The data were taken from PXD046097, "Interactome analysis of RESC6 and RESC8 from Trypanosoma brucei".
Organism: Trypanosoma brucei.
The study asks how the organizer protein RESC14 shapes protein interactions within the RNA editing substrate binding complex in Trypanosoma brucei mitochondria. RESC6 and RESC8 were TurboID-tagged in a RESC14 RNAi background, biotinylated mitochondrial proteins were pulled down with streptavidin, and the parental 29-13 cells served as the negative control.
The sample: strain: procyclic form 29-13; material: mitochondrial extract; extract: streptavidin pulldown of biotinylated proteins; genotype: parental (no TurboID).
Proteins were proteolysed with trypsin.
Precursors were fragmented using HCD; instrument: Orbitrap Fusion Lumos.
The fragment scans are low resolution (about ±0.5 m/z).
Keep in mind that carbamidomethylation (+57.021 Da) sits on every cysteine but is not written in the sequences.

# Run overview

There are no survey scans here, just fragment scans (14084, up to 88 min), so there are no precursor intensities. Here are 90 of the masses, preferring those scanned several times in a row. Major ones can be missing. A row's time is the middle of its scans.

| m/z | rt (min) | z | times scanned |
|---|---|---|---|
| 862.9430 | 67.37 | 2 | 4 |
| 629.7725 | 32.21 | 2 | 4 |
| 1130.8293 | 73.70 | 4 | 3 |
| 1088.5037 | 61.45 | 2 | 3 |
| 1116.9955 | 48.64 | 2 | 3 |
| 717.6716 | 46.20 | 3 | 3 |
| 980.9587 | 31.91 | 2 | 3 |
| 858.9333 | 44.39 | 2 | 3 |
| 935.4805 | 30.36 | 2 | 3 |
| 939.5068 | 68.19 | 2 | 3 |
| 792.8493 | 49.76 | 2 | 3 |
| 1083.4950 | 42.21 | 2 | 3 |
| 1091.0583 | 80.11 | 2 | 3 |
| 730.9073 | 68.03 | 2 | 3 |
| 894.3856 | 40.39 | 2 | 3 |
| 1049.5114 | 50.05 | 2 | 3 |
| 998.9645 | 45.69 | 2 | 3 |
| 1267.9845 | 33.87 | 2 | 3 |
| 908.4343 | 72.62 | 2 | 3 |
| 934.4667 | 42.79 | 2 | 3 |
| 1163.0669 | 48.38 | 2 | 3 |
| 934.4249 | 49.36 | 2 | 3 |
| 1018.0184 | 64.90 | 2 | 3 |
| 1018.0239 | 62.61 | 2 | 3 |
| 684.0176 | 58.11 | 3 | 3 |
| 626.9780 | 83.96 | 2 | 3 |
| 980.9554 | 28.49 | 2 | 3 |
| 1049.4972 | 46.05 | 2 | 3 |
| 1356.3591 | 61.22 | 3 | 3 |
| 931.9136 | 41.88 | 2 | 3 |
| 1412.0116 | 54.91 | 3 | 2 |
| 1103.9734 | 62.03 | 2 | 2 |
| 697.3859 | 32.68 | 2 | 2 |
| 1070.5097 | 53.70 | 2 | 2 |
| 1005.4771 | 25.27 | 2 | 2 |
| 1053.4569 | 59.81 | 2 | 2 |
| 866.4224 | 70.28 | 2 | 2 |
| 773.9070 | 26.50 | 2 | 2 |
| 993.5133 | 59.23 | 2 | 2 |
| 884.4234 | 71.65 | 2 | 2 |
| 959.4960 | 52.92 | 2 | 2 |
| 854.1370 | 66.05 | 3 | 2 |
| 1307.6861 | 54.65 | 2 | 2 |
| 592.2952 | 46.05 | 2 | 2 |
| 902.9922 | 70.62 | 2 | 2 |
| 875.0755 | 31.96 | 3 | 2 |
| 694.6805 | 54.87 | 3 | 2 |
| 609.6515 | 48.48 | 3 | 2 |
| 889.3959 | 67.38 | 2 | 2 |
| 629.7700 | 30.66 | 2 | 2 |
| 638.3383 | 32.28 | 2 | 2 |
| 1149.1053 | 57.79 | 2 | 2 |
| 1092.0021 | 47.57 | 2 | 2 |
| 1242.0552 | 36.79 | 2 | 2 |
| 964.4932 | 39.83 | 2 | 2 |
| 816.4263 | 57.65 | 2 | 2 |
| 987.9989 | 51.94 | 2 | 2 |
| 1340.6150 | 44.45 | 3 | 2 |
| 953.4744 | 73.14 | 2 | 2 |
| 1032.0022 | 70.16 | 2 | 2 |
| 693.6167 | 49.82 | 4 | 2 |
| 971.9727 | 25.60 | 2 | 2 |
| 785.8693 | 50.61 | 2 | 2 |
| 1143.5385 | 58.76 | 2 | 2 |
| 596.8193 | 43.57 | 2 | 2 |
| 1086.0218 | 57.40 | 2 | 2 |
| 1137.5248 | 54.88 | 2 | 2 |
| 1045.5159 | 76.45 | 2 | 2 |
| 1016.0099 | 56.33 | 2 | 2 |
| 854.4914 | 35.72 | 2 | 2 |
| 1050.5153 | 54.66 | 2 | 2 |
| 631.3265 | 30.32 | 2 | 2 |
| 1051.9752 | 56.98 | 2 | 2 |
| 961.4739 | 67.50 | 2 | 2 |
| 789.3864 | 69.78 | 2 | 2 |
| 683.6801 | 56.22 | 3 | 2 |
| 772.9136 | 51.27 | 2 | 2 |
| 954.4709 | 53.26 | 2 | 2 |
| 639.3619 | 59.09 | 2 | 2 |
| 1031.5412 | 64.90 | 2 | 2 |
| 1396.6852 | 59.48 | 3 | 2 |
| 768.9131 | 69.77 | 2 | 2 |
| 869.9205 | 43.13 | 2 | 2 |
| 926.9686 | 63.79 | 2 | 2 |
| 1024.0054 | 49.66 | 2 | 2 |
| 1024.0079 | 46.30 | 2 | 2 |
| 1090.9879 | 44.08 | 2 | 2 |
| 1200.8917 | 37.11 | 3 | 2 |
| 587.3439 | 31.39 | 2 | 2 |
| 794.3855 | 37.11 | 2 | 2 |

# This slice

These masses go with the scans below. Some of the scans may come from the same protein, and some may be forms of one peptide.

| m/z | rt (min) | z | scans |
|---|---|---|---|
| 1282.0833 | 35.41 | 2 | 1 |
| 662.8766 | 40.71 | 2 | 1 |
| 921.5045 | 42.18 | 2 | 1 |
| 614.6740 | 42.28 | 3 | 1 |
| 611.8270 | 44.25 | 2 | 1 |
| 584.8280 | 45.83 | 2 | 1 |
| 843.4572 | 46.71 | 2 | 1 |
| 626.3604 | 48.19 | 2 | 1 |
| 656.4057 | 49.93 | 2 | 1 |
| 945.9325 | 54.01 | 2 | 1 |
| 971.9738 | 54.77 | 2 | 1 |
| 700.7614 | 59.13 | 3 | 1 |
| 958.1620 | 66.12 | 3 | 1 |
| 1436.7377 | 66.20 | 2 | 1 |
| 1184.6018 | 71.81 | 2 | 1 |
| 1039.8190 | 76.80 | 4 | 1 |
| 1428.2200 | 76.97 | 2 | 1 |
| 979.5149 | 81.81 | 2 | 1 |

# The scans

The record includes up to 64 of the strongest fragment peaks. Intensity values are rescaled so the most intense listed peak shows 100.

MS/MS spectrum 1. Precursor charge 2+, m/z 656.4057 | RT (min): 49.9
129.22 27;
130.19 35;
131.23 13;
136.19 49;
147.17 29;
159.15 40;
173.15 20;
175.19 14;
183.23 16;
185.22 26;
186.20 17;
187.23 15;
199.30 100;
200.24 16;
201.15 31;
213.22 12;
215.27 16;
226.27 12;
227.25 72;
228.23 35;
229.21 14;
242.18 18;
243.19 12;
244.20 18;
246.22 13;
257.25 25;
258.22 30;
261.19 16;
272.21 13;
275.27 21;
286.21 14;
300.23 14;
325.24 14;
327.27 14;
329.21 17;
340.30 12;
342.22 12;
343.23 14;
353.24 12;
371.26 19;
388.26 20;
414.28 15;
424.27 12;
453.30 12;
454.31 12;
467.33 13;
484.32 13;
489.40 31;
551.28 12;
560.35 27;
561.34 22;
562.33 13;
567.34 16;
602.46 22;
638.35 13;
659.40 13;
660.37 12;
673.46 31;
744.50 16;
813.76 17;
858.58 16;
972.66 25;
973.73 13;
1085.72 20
ID: ILLNNAALTIQK (confidence 99%)
Source protein: IQ calmodulin-binding protein (Tb11.1220, Q4FKC2)
Explained peaks:
- 147.17: y1
- 275.27: y2
- 388.26: y3
- 489.40: y4
- 602.46: y5
- 673.46: y6
- 744.50: y7
- 858.58: y8
- 972.66: y9
- 1085.72: y10
- 227.25: b2
- 340.30: b3
- 130.19: y1-NH3
- 257.25: y2-H2O
- 258.22: y2-NH3
- 371.26: y3-NH3
- 199.30: a2
- 973.73: y9 isotope

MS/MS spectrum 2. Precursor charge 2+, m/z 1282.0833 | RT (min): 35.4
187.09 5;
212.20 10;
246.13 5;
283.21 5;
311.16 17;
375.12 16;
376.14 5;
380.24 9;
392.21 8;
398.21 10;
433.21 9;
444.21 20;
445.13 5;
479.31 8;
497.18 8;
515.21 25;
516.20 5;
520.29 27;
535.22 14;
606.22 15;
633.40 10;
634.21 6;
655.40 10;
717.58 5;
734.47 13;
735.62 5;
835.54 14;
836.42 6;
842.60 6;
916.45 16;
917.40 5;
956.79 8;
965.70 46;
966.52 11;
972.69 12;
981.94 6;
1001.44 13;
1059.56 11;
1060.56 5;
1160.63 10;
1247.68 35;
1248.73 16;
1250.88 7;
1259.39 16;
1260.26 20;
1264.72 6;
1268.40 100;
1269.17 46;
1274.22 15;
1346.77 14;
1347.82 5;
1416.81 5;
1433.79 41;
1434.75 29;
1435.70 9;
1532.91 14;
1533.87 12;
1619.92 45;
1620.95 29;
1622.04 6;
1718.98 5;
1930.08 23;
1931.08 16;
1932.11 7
ID: M[Oxidation]S[Dehydrated]GECAPNVSVSVSTSHTTISGGGSR (confidence 50%); or M[Oxidation]SGE[Dehydrated]CAPNVSVSVSTSHTTISGGGSR (confidence 40%)
Source protein: Keratin, type II cytoskeletal 1 (KRT1, P04264, Homo sapiens) (or a close relative), a common contaminant
Explained peaks (best match):
- 433.21: y5
- 520.29: y6
- 633.40: y7
- 734.47: y8
- 835.54: y9
- 972.69: y10
- 1059.56: y11
- 1160.63: y12
- 1247.68: y13
- 1346.77: y14
- 1433.79: y15
- 1532.91: y16
- 1619.92: y17
- 1718.98: y18
- 1930.08: y20
- 965.70: y20^2
- 1001.44: y21^2
- 1416.81: y15-NH3
- 246.13: a3
- 535.22: a5
- 606.22: a6
- 916.45: a9
- 735.62: y8 isotope
- 836.42: y9 isotope
- 1060.56: y11 isotope
- 1248.73: y13 isotope
- 1347.82: y14 isotope
- 1434.75: y15 isotope
- 1533.87: y16 isotope
- 1620.95: y17 isotope
- 1931.08: y20 isotope

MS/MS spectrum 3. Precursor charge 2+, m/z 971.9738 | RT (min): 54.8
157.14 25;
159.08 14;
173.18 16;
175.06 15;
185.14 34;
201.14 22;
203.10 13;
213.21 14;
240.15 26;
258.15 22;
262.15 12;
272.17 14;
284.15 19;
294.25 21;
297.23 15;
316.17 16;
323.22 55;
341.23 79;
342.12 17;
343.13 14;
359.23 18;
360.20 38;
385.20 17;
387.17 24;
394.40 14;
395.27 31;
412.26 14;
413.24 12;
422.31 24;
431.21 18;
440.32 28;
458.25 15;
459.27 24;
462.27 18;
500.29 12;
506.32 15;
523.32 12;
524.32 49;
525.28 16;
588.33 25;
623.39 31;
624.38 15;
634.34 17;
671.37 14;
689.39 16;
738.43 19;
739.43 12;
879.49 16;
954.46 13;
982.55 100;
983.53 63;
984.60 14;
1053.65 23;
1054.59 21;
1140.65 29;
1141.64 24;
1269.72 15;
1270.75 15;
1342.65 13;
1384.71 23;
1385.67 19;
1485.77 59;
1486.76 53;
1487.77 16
ID: GVTTVTDESAPFDVETFK (confidence 99%)
Source protein: EF-hand domain-containing protein (Tb07.26A24.220, Q57XA3)
Explained peaks:
- 294.25: y2
- 395.27: y3
- 524.32: y4
- 623.39: y5
- 738.43: y6
- 982.55: y8
- 1053.65: y9
- 1140.65: y10
- 1269.72: y11
- 1384.71: y12
- 1485.77: y13
- 157.14: b2
- 258.15: b3
- 359.23: b4
- 458.25: b5
- 506.32: y4-H2O
- 240.15: b3-H2O
- 341.23: b4-H2O
- 440.32: b5-H2O
- 525.28: y4 isotope
- 624.38: y5 isotope
- 739.43: y6 isotope
- 983.53: y8 isotope
- 1141.64: y10 isotope
- 1270.75: y11 isotope
- 1385.67: y12 isotope
- 1486.76: y13 isotope

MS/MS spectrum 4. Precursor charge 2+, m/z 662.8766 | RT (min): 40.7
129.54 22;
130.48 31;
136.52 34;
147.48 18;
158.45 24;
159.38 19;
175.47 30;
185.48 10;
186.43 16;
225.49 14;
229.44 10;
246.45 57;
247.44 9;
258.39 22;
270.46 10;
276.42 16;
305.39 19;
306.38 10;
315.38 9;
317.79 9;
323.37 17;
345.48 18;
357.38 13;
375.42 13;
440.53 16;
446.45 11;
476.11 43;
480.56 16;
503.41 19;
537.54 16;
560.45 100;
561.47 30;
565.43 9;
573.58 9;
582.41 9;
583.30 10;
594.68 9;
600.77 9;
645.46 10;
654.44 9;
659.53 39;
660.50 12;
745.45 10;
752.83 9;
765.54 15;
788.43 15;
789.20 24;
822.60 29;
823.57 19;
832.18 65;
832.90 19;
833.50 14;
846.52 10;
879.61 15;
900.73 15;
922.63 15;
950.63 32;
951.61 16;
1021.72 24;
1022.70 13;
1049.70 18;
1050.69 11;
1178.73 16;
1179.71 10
ID: RLPIGPMNAVEK (confidence 99%)
Source protein: malate dehydrogenase (Tb10.61.0980, Q387X2)
Explained peaks:
- 276.42: y2
- 375.42: y3
- 446.45: y4
- 560.45: y5
- 788.43: y7
- 270.46: b2
- 480.56: b4
- 537.54: b5
- 765.54: b7
- 879.61: b8
- 950.63: b9
- 476.11: b9^2
- 1049.70: b10
- 1178.73: b11
- 357.38: y3-H2O
- 561.47: y5 isotope
- 951.61: b9 isotope
- 1050.69: b10 isotope
- 1179.71: b11 isotope

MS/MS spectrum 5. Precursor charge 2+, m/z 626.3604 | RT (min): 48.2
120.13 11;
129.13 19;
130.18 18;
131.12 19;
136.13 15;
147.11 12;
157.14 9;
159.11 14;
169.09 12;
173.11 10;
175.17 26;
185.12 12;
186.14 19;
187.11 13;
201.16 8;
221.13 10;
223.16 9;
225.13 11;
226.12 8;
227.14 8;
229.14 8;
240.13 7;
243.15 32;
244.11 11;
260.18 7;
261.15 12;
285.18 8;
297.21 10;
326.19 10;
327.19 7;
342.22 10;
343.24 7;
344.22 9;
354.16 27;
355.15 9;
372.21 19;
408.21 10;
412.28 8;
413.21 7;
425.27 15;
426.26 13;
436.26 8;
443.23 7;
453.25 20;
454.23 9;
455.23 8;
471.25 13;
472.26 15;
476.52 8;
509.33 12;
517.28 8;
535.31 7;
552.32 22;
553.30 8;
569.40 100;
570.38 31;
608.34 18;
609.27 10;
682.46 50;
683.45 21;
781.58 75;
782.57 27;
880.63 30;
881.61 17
ID: EGGQVVLPPLSR (confidence 99%)
Source protein: Uncharacterized protein (Tb11.01.1170, Q383Y9)
Explained peaks:
- 175.17: y1
- 472.26: y4
- 569.40: y5
- 682.46: y6
- 781.58: y7
- 880.63: y8
- 187.11: b2
- 244.11: b3
- 372.21: b4
- 471.25: b5
- 157.14: y1-H2O
- 169.09: b2-H2O
- 354.16: b4-H2O
- 453.25: b5-H2O
- 159.11: a2
- 344.22: a4
- 443.23: a5
- 552.32: b6-H2O or y5-NH3
- 782.57: y7 isotope
- 881.61: y8 isotope

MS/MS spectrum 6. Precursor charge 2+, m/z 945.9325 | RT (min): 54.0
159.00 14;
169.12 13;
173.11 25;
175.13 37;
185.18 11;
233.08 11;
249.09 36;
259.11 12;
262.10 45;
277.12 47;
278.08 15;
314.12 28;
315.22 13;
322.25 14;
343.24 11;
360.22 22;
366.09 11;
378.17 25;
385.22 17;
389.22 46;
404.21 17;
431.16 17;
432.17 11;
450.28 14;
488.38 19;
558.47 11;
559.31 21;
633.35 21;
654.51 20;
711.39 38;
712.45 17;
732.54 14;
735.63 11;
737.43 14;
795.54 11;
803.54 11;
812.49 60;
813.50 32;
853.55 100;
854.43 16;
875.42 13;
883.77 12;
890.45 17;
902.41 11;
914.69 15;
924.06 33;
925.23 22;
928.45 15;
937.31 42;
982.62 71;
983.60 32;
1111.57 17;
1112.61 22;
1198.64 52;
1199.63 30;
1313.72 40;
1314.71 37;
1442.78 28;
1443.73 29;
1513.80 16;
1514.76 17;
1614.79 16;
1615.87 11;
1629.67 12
ID: FETAEDSEGLTGGFQFR (confidence 99%)
Source protein: IQ calmodulin-binding protein (Tb11.1220, Q4FKC2)
Explained peaks:
- 175.13: y1
- 322.25: y2
- 450.28: y3
- 654.51: y5
- 711.39: y6
- 812.49: y7
- 982.62: y9
- 1111.57: y10
- 1198.64: y11
- 1313.72: y12
- 1442.78: y13
- 1513.80: y14
- 1614.79: y15
- 277.12: b2
- 378.17: b3
- 259.11: b2-H2O
- 360.22: b3-H2O
- 431.16: b4-H2O
- 249.09: a2
- 937.31: parent-H2O^2
- 712.45: y6 isotope
- 813.50: y7 isotope
- 983.60: y9 isotope
- 1199.63: y11 isotope
- 1314.71: y12 isotope
- 1443.73: y13 isotope
- 1514.76: y14 isotope
- 1615.87: y15 isotope

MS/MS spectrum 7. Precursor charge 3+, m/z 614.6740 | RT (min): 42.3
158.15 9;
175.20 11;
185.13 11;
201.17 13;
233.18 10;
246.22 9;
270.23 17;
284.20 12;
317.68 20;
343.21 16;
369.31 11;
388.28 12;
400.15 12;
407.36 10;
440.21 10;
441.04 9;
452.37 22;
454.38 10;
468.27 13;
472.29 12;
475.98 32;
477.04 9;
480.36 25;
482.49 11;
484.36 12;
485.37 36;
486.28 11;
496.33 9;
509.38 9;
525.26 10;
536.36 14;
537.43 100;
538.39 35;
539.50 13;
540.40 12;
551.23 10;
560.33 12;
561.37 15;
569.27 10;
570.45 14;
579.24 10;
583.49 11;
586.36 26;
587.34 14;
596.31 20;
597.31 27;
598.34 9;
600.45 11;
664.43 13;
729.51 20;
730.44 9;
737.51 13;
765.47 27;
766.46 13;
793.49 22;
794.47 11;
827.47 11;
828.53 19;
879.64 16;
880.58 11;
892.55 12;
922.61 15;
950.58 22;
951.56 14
Compared with scan 4, the neutral mass is about 517.26 Da heavier. The peaks in common include scan 4's b2, b4, b5, b7, b8, b9 and b9^2. Shifted by that mass: scan 4's y2 to 793.49 (y6 here), y3 to 892.55 (y7 here).
ID: RLPIGPMNAVEKEM[Oxidation]LK (confidence 99%)
Source protein: malate dehydrogenase (Tb10.61.0980, Q387X2)
Explained peaks:
- 407.36: y3
- 536.36: y4
- 664.43: y5
- 793.49: y6
- 892.55: y7
- 482.49: y8^2
- 270.23: b2
- 480.36: b4
- 537.43: b5
- 765.47: b7
- 879.64: b8
- 440.21: b8^2
- 950.58: b9
- 475.98: b9^2
- 452.37: a4
- 509.38: a5
- 737.51: a7
- 525.26: b10^2 or y14^3
- 538.39: b5 isotope
- 766.46: b7 isotope
- 794.47: y6 isotope
- 880.58: b8 isotope
- 951.56: b9 isotope

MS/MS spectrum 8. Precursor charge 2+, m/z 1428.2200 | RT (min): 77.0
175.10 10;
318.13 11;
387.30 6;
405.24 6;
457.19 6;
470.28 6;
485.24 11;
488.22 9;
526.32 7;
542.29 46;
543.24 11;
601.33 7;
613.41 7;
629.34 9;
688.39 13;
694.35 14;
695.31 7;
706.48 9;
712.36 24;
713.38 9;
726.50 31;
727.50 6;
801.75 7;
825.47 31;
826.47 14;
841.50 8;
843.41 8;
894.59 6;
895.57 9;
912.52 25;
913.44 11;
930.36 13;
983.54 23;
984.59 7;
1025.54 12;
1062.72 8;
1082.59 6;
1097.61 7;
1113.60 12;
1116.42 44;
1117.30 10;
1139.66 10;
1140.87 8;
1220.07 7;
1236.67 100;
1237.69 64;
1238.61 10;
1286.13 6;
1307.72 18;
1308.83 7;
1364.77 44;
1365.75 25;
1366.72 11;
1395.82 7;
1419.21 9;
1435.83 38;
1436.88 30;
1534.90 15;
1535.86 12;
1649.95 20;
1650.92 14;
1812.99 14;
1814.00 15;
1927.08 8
ID: [Gln->pyro-Glu]-QLPYGSTLSLYDVAGAPGVAADLSHVDR (confidence 99%)
Source protein: malate dehydrogenase (Tb10.61.0980, Q387X2)
Explained peaks:
- 175.10: y1
- 526.32: y4
- 613.41: y5
- 726.50: y6
- 841.50: y7
- 983.54: y9
- 1082.59: y10
- 1139.66: y11
- 1236.67: y12
- 1307.72: y13
- 1364.77: y14
- 1435.83: y15
- 1534.90: y16
- 1649.95: y17
- 1812.99: y18
- 485.24: b4
- 542.29: b5
- 629.34: b6
- 843.41: b8
- 930.36: b9
- 894.59: y8-H2O
- 895.57: y8-NH3
- 712.36: b7-H2O
- 1025.54: b10-H2O
- 1927.08: b20-NH3
- 457.19: a4
- 601.33: a6
- 825.47: b8-H2O or y17^2
- 912.52: y8 or b9-H2O
- 1419.21: parent-H2O^2
- 543.24: b5 isotope
- 727.50: y6 isotope
- 984.59: y9 isotope
- 1237.69: y12 isotope
- 1308.83: y13 isotope
- 1365.75: y14 isotope
- 1436.88: y15 isotope
- 1535.86: y16 isotope
- 1650.92: y17 isotope
- 1814.00: y18 isotope

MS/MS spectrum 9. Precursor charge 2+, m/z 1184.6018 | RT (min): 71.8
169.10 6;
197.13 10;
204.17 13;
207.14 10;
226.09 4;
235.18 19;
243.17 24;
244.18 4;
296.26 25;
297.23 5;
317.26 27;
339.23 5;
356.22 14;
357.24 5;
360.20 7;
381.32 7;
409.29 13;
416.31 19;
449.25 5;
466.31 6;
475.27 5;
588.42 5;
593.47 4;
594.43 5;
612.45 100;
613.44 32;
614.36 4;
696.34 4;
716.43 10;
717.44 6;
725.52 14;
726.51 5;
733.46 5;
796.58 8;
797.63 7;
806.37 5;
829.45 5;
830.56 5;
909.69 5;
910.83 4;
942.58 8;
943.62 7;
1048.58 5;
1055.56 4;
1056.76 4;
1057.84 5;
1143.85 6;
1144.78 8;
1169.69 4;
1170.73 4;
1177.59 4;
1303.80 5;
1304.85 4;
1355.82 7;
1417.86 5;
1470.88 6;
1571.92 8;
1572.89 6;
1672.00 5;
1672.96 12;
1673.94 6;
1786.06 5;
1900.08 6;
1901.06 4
ID: AYVDTDGTQNCSFLAIPVVLGK (confidence 99%)
Source protein: malate dehydrogenase (Tb10.61.0980, Q387X2)
Explained peaks:
- 204.17: y2
- 317.26: y3
- 416.31: y4
- 612.45: y6
- 725.52: y7
- 796.58: y8
- 909.69: y9
- 1056.76: y10
- 1143.85: y11
- 1303.80: y12
- 1417.86: y13
- 235.18: b2
- 449.25: b4
- 594.43: y6-H2O
- 806.37: b8-NH3
- 1048.58: b10-NH3
- 207.14: a2
- 613.44: y6 isotope
- 726.51: y7 isotope
- 1304.85: y12 isotope

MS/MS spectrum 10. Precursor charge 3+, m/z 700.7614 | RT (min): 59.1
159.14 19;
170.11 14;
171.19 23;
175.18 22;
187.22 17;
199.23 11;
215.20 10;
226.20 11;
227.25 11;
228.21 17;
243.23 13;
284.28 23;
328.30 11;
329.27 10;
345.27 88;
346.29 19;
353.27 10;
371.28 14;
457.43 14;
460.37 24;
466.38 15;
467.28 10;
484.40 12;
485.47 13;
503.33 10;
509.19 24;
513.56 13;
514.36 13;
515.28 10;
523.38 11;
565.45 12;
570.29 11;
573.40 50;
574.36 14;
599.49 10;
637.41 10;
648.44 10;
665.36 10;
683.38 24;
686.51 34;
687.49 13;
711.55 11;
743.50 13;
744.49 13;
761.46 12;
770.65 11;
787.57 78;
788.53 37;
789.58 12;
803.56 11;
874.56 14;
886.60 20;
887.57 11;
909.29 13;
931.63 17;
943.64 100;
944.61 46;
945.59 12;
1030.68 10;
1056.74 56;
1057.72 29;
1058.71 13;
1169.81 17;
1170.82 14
ID: LGIYNKNKLLGVTLLDGLR (confidence 99%)
Source protein: malate dehydrogenase (Tb10.61.0980, Q387X2)
Explained peaks:
- 175.18: y1
- 345.27: y3
- 460.37: y4
- 573.40: y5
- 686.51: y6
- 787.57: y7
- 886.60: y8
- 943.64: y9
- 1056.74: y10
- 1169.81: y11
- 770.65: y14^2
- 909.29: y16^2
- 171.19: b2
- 284.28: b3
- 803.56: b7
- 931.63: b8
- 328.30: y3-NH3
- 648.44: b12-H2O^2
- 574.36: y5 isotope
- 687.49: y6 isotope
- 788.53: y7 isotope
- 887.57: y8 isotope
- 944.61: y9 isotope
- 1057.72: y10 isotope
- 1170.82: y11 isotope

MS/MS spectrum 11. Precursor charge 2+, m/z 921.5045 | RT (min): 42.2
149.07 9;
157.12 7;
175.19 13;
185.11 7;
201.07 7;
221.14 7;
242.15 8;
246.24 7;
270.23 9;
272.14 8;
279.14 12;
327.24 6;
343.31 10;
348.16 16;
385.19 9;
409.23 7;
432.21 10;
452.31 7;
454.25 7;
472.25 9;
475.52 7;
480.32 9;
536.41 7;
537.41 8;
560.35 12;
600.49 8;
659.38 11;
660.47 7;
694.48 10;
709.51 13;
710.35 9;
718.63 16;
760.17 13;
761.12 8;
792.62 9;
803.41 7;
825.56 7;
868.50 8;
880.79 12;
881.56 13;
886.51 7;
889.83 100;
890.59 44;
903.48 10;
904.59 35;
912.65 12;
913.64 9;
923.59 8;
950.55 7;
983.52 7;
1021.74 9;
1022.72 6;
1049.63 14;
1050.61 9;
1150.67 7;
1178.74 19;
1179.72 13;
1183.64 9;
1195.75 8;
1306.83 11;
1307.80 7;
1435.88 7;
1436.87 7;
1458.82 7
The same neutral mass as scan 7, in a different charge state and at about the same time. The peaks in common include that scan's b2, b4, b5, b9 and y4.
ID: RLPIGPMNAVEKEM[Oxidation]LK (confidence 99%)
Source protein: malate dehydrogenase (Tb10.61.0980, Q387X2)
Explained peaks:
- 536.41: y4
- 270.23: b2
- 480.32: b4
- 537.41: b5
- 950.55: b9
- 1049.63: b10
- 1178.74: b11
- 1306.83: b12
- 1435.88: b13
- 718.63: b13^2
- 1458.82: y13-NH3
- 452.31: a4
- 1021.74: a10
- 1150.67: a11
- 912.65: parent-H2O^2
- 1050.61: b10 isotope
- 1179.72: b11 isotope
- 1307.80: b12 isotope
- 1436.87: b13 isotope

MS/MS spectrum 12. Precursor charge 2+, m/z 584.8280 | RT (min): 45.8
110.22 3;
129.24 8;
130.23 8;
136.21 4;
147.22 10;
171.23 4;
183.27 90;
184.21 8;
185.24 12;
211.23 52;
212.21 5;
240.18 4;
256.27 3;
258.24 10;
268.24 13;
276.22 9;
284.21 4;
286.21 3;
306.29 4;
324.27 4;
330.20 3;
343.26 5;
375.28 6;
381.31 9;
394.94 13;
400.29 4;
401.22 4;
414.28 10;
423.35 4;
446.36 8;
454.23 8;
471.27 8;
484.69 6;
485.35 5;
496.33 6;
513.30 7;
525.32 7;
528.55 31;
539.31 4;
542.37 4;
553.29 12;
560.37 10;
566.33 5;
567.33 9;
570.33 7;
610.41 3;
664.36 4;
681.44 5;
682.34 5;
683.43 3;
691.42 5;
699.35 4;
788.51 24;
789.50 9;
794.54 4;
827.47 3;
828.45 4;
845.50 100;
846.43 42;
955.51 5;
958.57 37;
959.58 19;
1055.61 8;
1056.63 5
Compared with scan 4, the neutral mass is about 156.10 Da lighter. Recurring here: scan 4's y2, y3, y4, y5 and y7. Moved by the same mass: scan 4's b4 to 324.27 (b3 here), b5 to 381.31 (b4 here), b9 to 794.54 (b8 here).
ID: LPIGPMNAVEK (confidence 99%)
Source protein: malate dehydrogenase (Tb10.61.0980, Q387X2)
Explained peaks:
- 147.22: y1
- 276.22: y2
- 375.28: y3
- 446.36: y4
- 560.37: y5
- 691.42: y6
- 788.51: y7
- 394.94: y7^2
- 845.50: y8
- 423.35: y8^2
- 958.57: y9
- 1055.61: y10
- 528.55: y10^2
- 211.23: b2
- 324.27: b3
- 381.31: b4
- 794.54: b8
- 129.24: y1-H2O
- 258.24: y2-H2O
- 542.37: y5-H2O
- 827.47: y8-H2O
- 828.45: y8-NH3
- 414.28: y8-H2O^2
- 306.29: b3-H2O
- 183.27: a2
- 789.50: y7 isotope
- 846.43: y8 isotope
- 959.58: y9 isotope
- 1056.63: y10 isotope

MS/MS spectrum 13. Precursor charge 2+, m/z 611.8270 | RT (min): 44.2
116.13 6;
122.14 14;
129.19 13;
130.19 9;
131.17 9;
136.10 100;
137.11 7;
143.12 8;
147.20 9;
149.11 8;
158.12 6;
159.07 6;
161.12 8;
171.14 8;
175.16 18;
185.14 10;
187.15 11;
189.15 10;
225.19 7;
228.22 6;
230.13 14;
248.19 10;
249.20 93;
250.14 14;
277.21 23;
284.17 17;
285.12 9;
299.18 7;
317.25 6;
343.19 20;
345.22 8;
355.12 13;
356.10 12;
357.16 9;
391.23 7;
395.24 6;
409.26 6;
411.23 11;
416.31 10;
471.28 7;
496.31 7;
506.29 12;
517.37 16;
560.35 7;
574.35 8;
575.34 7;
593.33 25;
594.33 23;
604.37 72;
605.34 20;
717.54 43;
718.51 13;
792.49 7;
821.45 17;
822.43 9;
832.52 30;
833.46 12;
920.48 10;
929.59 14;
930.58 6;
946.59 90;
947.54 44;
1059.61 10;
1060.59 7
ID: YLNDISTAGLR (confidence 99%)
Source protein: IQ calmodulin-binding protein (Tb11.1220, Q4FKC2)
Explained peaks:
- 175.16: y1
- 345.22: y3
- 416.31: y4
- 517.37: y5
- 604.37: y6
- 717.54: y7
- 832.52: y8
- 946.59: y9
- 1059.61: y10
- 277.21: b2
- 391.23: b3
- 506.29: b4
- 158.12: y1-NH3
- 249.20: a2
- 605.34: y6 isotope
- 718.51: y7 isotope
- 833.46: y8 isotope
- 947.54: y9 isotope
- 1060.59: y10 isotope

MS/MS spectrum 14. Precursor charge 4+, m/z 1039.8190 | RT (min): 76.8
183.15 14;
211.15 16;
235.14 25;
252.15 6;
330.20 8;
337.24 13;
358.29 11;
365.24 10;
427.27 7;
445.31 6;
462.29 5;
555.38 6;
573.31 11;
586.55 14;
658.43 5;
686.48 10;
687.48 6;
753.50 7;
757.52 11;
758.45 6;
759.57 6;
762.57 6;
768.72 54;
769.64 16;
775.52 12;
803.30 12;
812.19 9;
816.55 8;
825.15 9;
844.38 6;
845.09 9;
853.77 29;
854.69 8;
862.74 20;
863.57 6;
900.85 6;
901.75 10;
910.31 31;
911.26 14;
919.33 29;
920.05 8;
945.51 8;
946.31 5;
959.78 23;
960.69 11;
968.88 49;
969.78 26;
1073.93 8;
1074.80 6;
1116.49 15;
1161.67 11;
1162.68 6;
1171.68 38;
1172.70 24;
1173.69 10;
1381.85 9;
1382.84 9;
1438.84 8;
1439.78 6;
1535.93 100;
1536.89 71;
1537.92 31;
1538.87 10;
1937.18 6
ID: HPLAVASVPVVGGHSDVTIVPLFSQLPGPLPEEGELTQIR (confidence 90%)
Source protein: malate dehydrogenase (Tb10.61.0980, Q387X2)
Explained peaks:
- 759.57: y6
- 816.55: y7
- 945.51: y8
- 1171.68: y10
- 586.55: y10^2
- 1381.85: y12
- 1438.84: y13
- 1535.93: y14
- 768.72: y14^2
- 825.15: y15^2
- 235.14: b2
- 775.52: b8
- 762.57: b16^2
- 812.19: b17^2
- 862.74: b18^2
- 919.33: b19^2
- 968.88: b20^2
- 1073.93: b22^2
- 330.20: b3-H2O
- 658.43: b7-H2O
- 757.52: b8-H2O
- 910.31: b19-H2O^2
- 959.78: b20-H2O^2
- 758.45: b8-H2O isotope
- 1172.70: y10 isotope
- 1382.84: y12 isotope
- 1439.78: y13 isotope
- 1536.89: y14 isotope

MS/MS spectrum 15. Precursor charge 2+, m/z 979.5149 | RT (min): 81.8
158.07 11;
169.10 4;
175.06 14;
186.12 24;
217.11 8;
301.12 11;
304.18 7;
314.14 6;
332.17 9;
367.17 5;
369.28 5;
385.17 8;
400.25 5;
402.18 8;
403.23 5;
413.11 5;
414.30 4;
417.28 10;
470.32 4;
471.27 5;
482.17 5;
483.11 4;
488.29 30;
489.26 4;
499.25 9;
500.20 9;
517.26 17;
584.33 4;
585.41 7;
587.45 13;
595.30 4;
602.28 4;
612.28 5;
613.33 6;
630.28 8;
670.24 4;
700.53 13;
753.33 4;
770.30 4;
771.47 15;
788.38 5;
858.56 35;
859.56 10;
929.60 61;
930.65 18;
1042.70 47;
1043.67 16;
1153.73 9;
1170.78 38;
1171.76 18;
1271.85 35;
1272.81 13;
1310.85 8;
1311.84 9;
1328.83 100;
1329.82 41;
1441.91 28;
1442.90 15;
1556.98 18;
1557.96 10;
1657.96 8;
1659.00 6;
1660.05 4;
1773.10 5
ID: NADTDLGTQLASALVALER (confidence 99%)
Source protein: NUP-1 protein, putative (28H13.465, Q586V1)
Explained peaks:
- 175.06: y1
- 304.18: y2
- 417.28: y3
- 488.29: y4
- 587.45: y5
- 700.53: y6
- 858.56: y8
- 929.60: y9
- 1042.70: y10
- 1170.78: y11
- 1271.85: y12
- 1328.83: y13
- 1441.91: y14
- 1556.98: y15
- 1657.96: y16
- 1773.10: y17
- 186.12: b2
- 301.12: b3
- 402.18: b4
- 517.26: b5
- 630.28: b6
- 788.38: b8
- 400.25: y3-NH3
- 470.32: y4-H2O
- 471.27: y4-NH3
- 1153.73: y11-NH3
- 1310.85: y13-H2O
- 1311.84: y13-NH3
- 169.10: b2-NH3
- 385.17: b4-NH3
- 499.25: b5-H2O
- 612.28: b6-H2O
- 613.33: b6-NH3
- 670.24: b7-NH3
- 770.30: b8-H2O
- 602.28: a6
- 158.07: a2 or y1-NH3
- 771.47: y7 or b8-NH3
- 859.56: y8 isotope
- 930.65: y9 isotope
- 1043.67: y10 isotope
- 1171.76: y11 isotope
- 1272.81: y12 isotope
- 1329.82: y13 isotope
- 1442.90: y14 isotope
- 1557.96: y15 isotope
- 1659.00: y16 isotope

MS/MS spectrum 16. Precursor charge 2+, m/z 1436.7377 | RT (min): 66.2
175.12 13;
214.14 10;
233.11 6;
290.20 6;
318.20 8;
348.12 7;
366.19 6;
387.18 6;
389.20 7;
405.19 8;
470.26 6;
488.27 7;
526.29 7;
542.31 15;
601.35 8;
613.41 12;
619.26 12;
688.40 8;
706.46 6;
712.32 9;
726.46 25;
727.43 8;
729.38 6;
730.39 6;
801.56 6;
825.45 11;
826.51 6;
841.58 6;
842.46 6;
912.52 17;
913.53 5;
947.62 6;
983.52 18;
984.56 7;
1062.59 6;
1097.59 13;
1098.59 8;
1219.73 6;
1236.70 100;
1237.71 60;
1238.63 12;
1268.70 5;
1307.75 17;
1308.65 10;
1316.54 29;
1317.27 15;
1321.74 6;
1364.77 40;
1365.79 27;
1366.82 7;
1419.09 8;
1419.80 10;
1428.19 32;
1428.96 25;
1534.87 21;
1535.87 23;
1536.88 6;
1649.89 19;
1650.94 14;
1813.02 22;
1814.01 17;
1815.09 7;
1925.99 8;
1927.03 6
Compared with scan 8, the neutral mass is about 17.04 Da heavier. The peaks in common include that scan's y7, y9, y12, y13, y14, y16, y17 and y18. Shifted by that mass: scan 8's b9 to 947.62.
ID: QLPYGSTLSLYDVAGAPGVAADLSHVDR (confidence 99%)
Source protein: malate dehydrogenase (Tb10.61.0980, Q387X2)
Explained peaks:
- 175.12: y1
- 290.20: y2
- 389.20: y3
- 526.29: y4
- 613.41: y5
- 726.46: y6
- 841.58: y7
- 912.52: y8
- 983.52: y9
- 1236.70: y12
- 1307.75: y13
- 1364.77: y14
- 1534.87: y16
- 1649.89: y17
- 825.45: y17^2
- 1813.02: y18
- 1925.99: y19
- 1316.54: y26^2
- 947.62: b9
- 1219.73: y12-NH3
- 542.31: b5-NH3
- 729.38: b7-H2O
- 1321.74: b12-NH3
- 1419.80: b13-H2O
- 214.14: a2
- 1428.19: parent-H2O^2
- 727.43: y6 isotope
- 913.53: y8 isotope
- 984.56: y9 isotope
- 1237.71: y12 isotope
- 1308.65: y13 isotope
- 1365.79: y14 isotope
- 1535.87: y16 isotope
- 1650.94: y17 isotope
- 1814.01: y18 isotope
- 1927.03: y19 isotope

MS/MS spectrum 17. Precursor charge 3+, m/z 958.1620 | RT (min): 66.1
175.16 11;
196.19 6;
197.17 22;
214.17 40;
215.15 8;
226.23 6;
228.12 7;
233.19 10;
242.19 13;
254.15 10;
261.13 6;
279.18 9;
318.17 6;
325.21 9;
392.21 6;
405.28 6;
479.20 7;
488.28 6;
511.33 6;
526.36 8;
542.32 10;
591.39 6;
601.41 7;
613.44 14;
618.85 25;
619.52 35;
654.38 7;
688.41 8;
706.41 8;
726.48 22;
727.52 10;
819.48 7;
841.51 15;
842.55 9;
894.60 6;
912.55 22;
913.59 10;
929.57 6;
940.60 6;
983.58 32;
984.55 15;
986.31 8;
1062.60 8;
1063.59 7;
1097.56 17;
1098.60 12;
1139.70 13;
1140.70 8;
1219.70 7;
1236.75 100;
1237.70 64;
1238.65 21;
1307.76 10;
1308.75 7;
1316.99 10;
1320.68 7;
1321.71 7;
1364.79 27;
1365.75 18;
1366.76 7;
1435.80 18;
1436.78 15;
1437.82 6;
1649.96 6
Same neutral mass as scan 16, at another charge and at about the same time. Shared peaks include scan 16's y6, y7, y8, y9, y12, y13, y14 and y17.
ID: QLPYGSTLSLYDVAGAPGVAADLSHVDR (confidence 99%)
Source protein: malate dehydrogenase (Tb10.61.0980, Q387X2)
Explained peaks:
- 175.16: y1
- 526.36: y4
- 613.44: y5
- 726.48: y6
- 841.51: y7
- 912.55: y8
- 983.58: y9
- 1139.70: y11
- 1236.75: y12
- 618.85: y12^2
- 1307.76: y13
- 654.38: y13^2
- 1364.79: y14
- 1435.80: y15
- 1649.96: y17
- 242.19: b2
- 1437.82: b13
- 894.60: y8-H2O
- 1219.70: y12-NH3
- 542.32: b5-NH3
- 929.57: b9-H2O
- 1320.68: b12-H2O
- 1321.71: b12-NH3
- 214.17: a2
- 727.52: y6 isotope
- 913.59: y8 isotope
- 984.55: y9 isotope
- 1140.70: y11 isotope
- 1237.70: y12 isotope
- 1308.75: y13 isotope
- 1365.75: y14 isotope
- 1436.78: y15 isotope

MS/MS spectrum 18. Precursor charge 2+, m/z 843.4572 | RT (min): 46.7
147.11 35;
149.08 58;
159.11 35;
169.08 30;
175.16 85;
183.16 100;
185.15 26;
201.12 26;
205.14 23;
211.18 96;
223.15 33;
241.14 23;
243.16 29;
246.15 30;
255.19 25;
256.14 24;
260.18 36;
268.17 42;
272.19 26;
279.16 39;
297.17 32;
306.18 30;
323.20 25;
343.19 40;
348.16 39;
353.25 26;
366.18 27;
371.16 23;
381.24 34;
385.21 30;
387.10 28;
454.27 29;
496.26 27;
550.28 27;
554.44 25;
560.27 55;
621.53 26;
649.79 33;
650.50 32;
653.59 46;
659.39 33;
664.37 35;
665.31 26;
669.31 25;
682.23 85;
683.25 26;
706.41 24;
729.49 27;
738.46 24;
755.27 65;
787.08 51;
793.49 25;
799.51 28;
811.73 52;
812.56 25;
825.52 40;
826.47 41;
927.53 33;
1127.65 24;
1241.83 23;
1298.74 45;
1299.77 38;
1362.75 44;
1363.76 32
Against scan 7, the neutral mass is about 156.10 Da lighter. Recurring here: scan 7's y5 and y6. Moved by the same mass: that scan's b5 to 381.24 (b4 here).
ID: LPIGPMNAVEKEM[Oxidation]LK (confidence 98%)
Source protein: malate dehydrogenase (Tb10.61.0980, Q387X2)
Explained peaks:
- 147.11: y1
- 260.18: y2
- 664.37: y5
- 793.49: y6
- 653.59: y11^2
- 1362.75: y12
- 738.46: y13^2
- 787.08: y14^2
- 211.18: b2
- 381.24: b4
- 243.16: y2-NH3
- 729.49: y13-H2O^2
- 306.18: b3-H2O
- 706.41: b7-NH3
- 183.16: a2
- 353.25: a4
- 1363.76: y12 isotope

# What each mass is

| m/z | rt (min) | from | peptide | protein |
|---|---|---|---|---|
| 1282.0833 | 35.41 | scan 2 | M[Oxidation]S[Dehydrated]GECAPNVSVSVSTSHTTISGGGSR (site uncertain) | KRT1 of Homo sapiens (or a close relative), a contaminant |
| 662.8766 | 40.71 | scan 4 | RLPIGPMNAVEK | malate dehydrogenase (Q387X2) |
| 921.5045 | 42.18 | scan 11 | RLPIGPMNAVEKEM[Oxidation]LK | malate dehydrogenase (Q387X2) |
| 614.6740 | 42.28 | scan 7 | RLPIGPMNAVEKEM[Oxidation]LK | malate dehydrogenase (Q387X2) |
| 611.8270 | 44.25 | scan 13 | YLNDISTAGLR | IQ calmodulin-binding protein (Q4FKC2) |
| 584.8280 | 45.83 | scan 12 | LPIGPMNAVEK | malate dehydrogenase (Q387X2) |
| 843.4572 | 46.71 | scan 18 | LPIGPMNAVEKEM[Oxidation]LK | malate dehydrogenase (Q387X2) |
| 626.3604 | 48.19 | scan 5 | EGGQVVLPPLSR | Uncharacterized protein (Q383Y9) |
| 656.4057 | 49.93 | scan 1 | ILLNNAALTIQK | IQ calmodulin-binding protein (Q4FKC2) |
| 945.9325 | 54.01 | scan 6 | FETAEDSEGLTGGFQFR | IQ calmodulin-binding protein (Q4FKC2) |
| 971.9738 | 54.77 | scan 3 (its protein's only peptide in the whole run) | GVTTVTDESAPFDVETFK | Tb07.26A24.220 (rests on one peptide) |
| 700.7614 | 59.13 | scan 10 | LGIYNKNKLLGVTLLDGLR | malate dehydrogenase (Q387X2) |
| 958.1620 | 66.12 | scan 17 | QLPYGSTLSLYDVAGAPGVAADLSHVDR | malate dehydrogenase (Q387X2) |
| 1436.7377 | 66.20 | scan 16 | QLPYGSTLSLYDVAGAPGVAADLSHVDR | malate dehydrogenase (Q387X2) |
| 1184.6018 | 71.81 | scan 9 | AYVDTDGTQNCSFLAIPVVLGK | malate dehydrogenase (Q387X2) |
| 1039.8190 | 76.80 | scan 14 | HPLAVASVPVVGGHSDVTIVPLFSQLPGPLPEEGELTQIR | malate dehydrogenase (Q387X2) |
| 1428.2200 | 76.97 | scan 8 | [Gln->pyro-Glu]-QLPYGSTLSLYDVAGAPGVAADLSHVDR | malate dehydrogenase (Q387X2) |
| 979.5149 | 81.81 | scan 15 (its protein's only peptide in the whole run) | NADTDLGTQLASALVALER | 28H13.465 (rests on one peptide) |

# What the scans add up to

- Scans 1, 6 and 13: 3 peptides of IQ calmodulin-binding protein (Tb11.1220, Q4FKC2). These scans cover residues 55-65, 214-230 and 368-379 of its 485 residues.
- Scans 4, 7, 8, 9, 10, 11, 12, 14, 16, 17 and 18: 8 peptides of malate dehydrogenase (Tb10.61.0980, Q387X2). These scans cover residues 24-51, 144-162, 172-211, 260-281 and 287-302 of its 323 residues.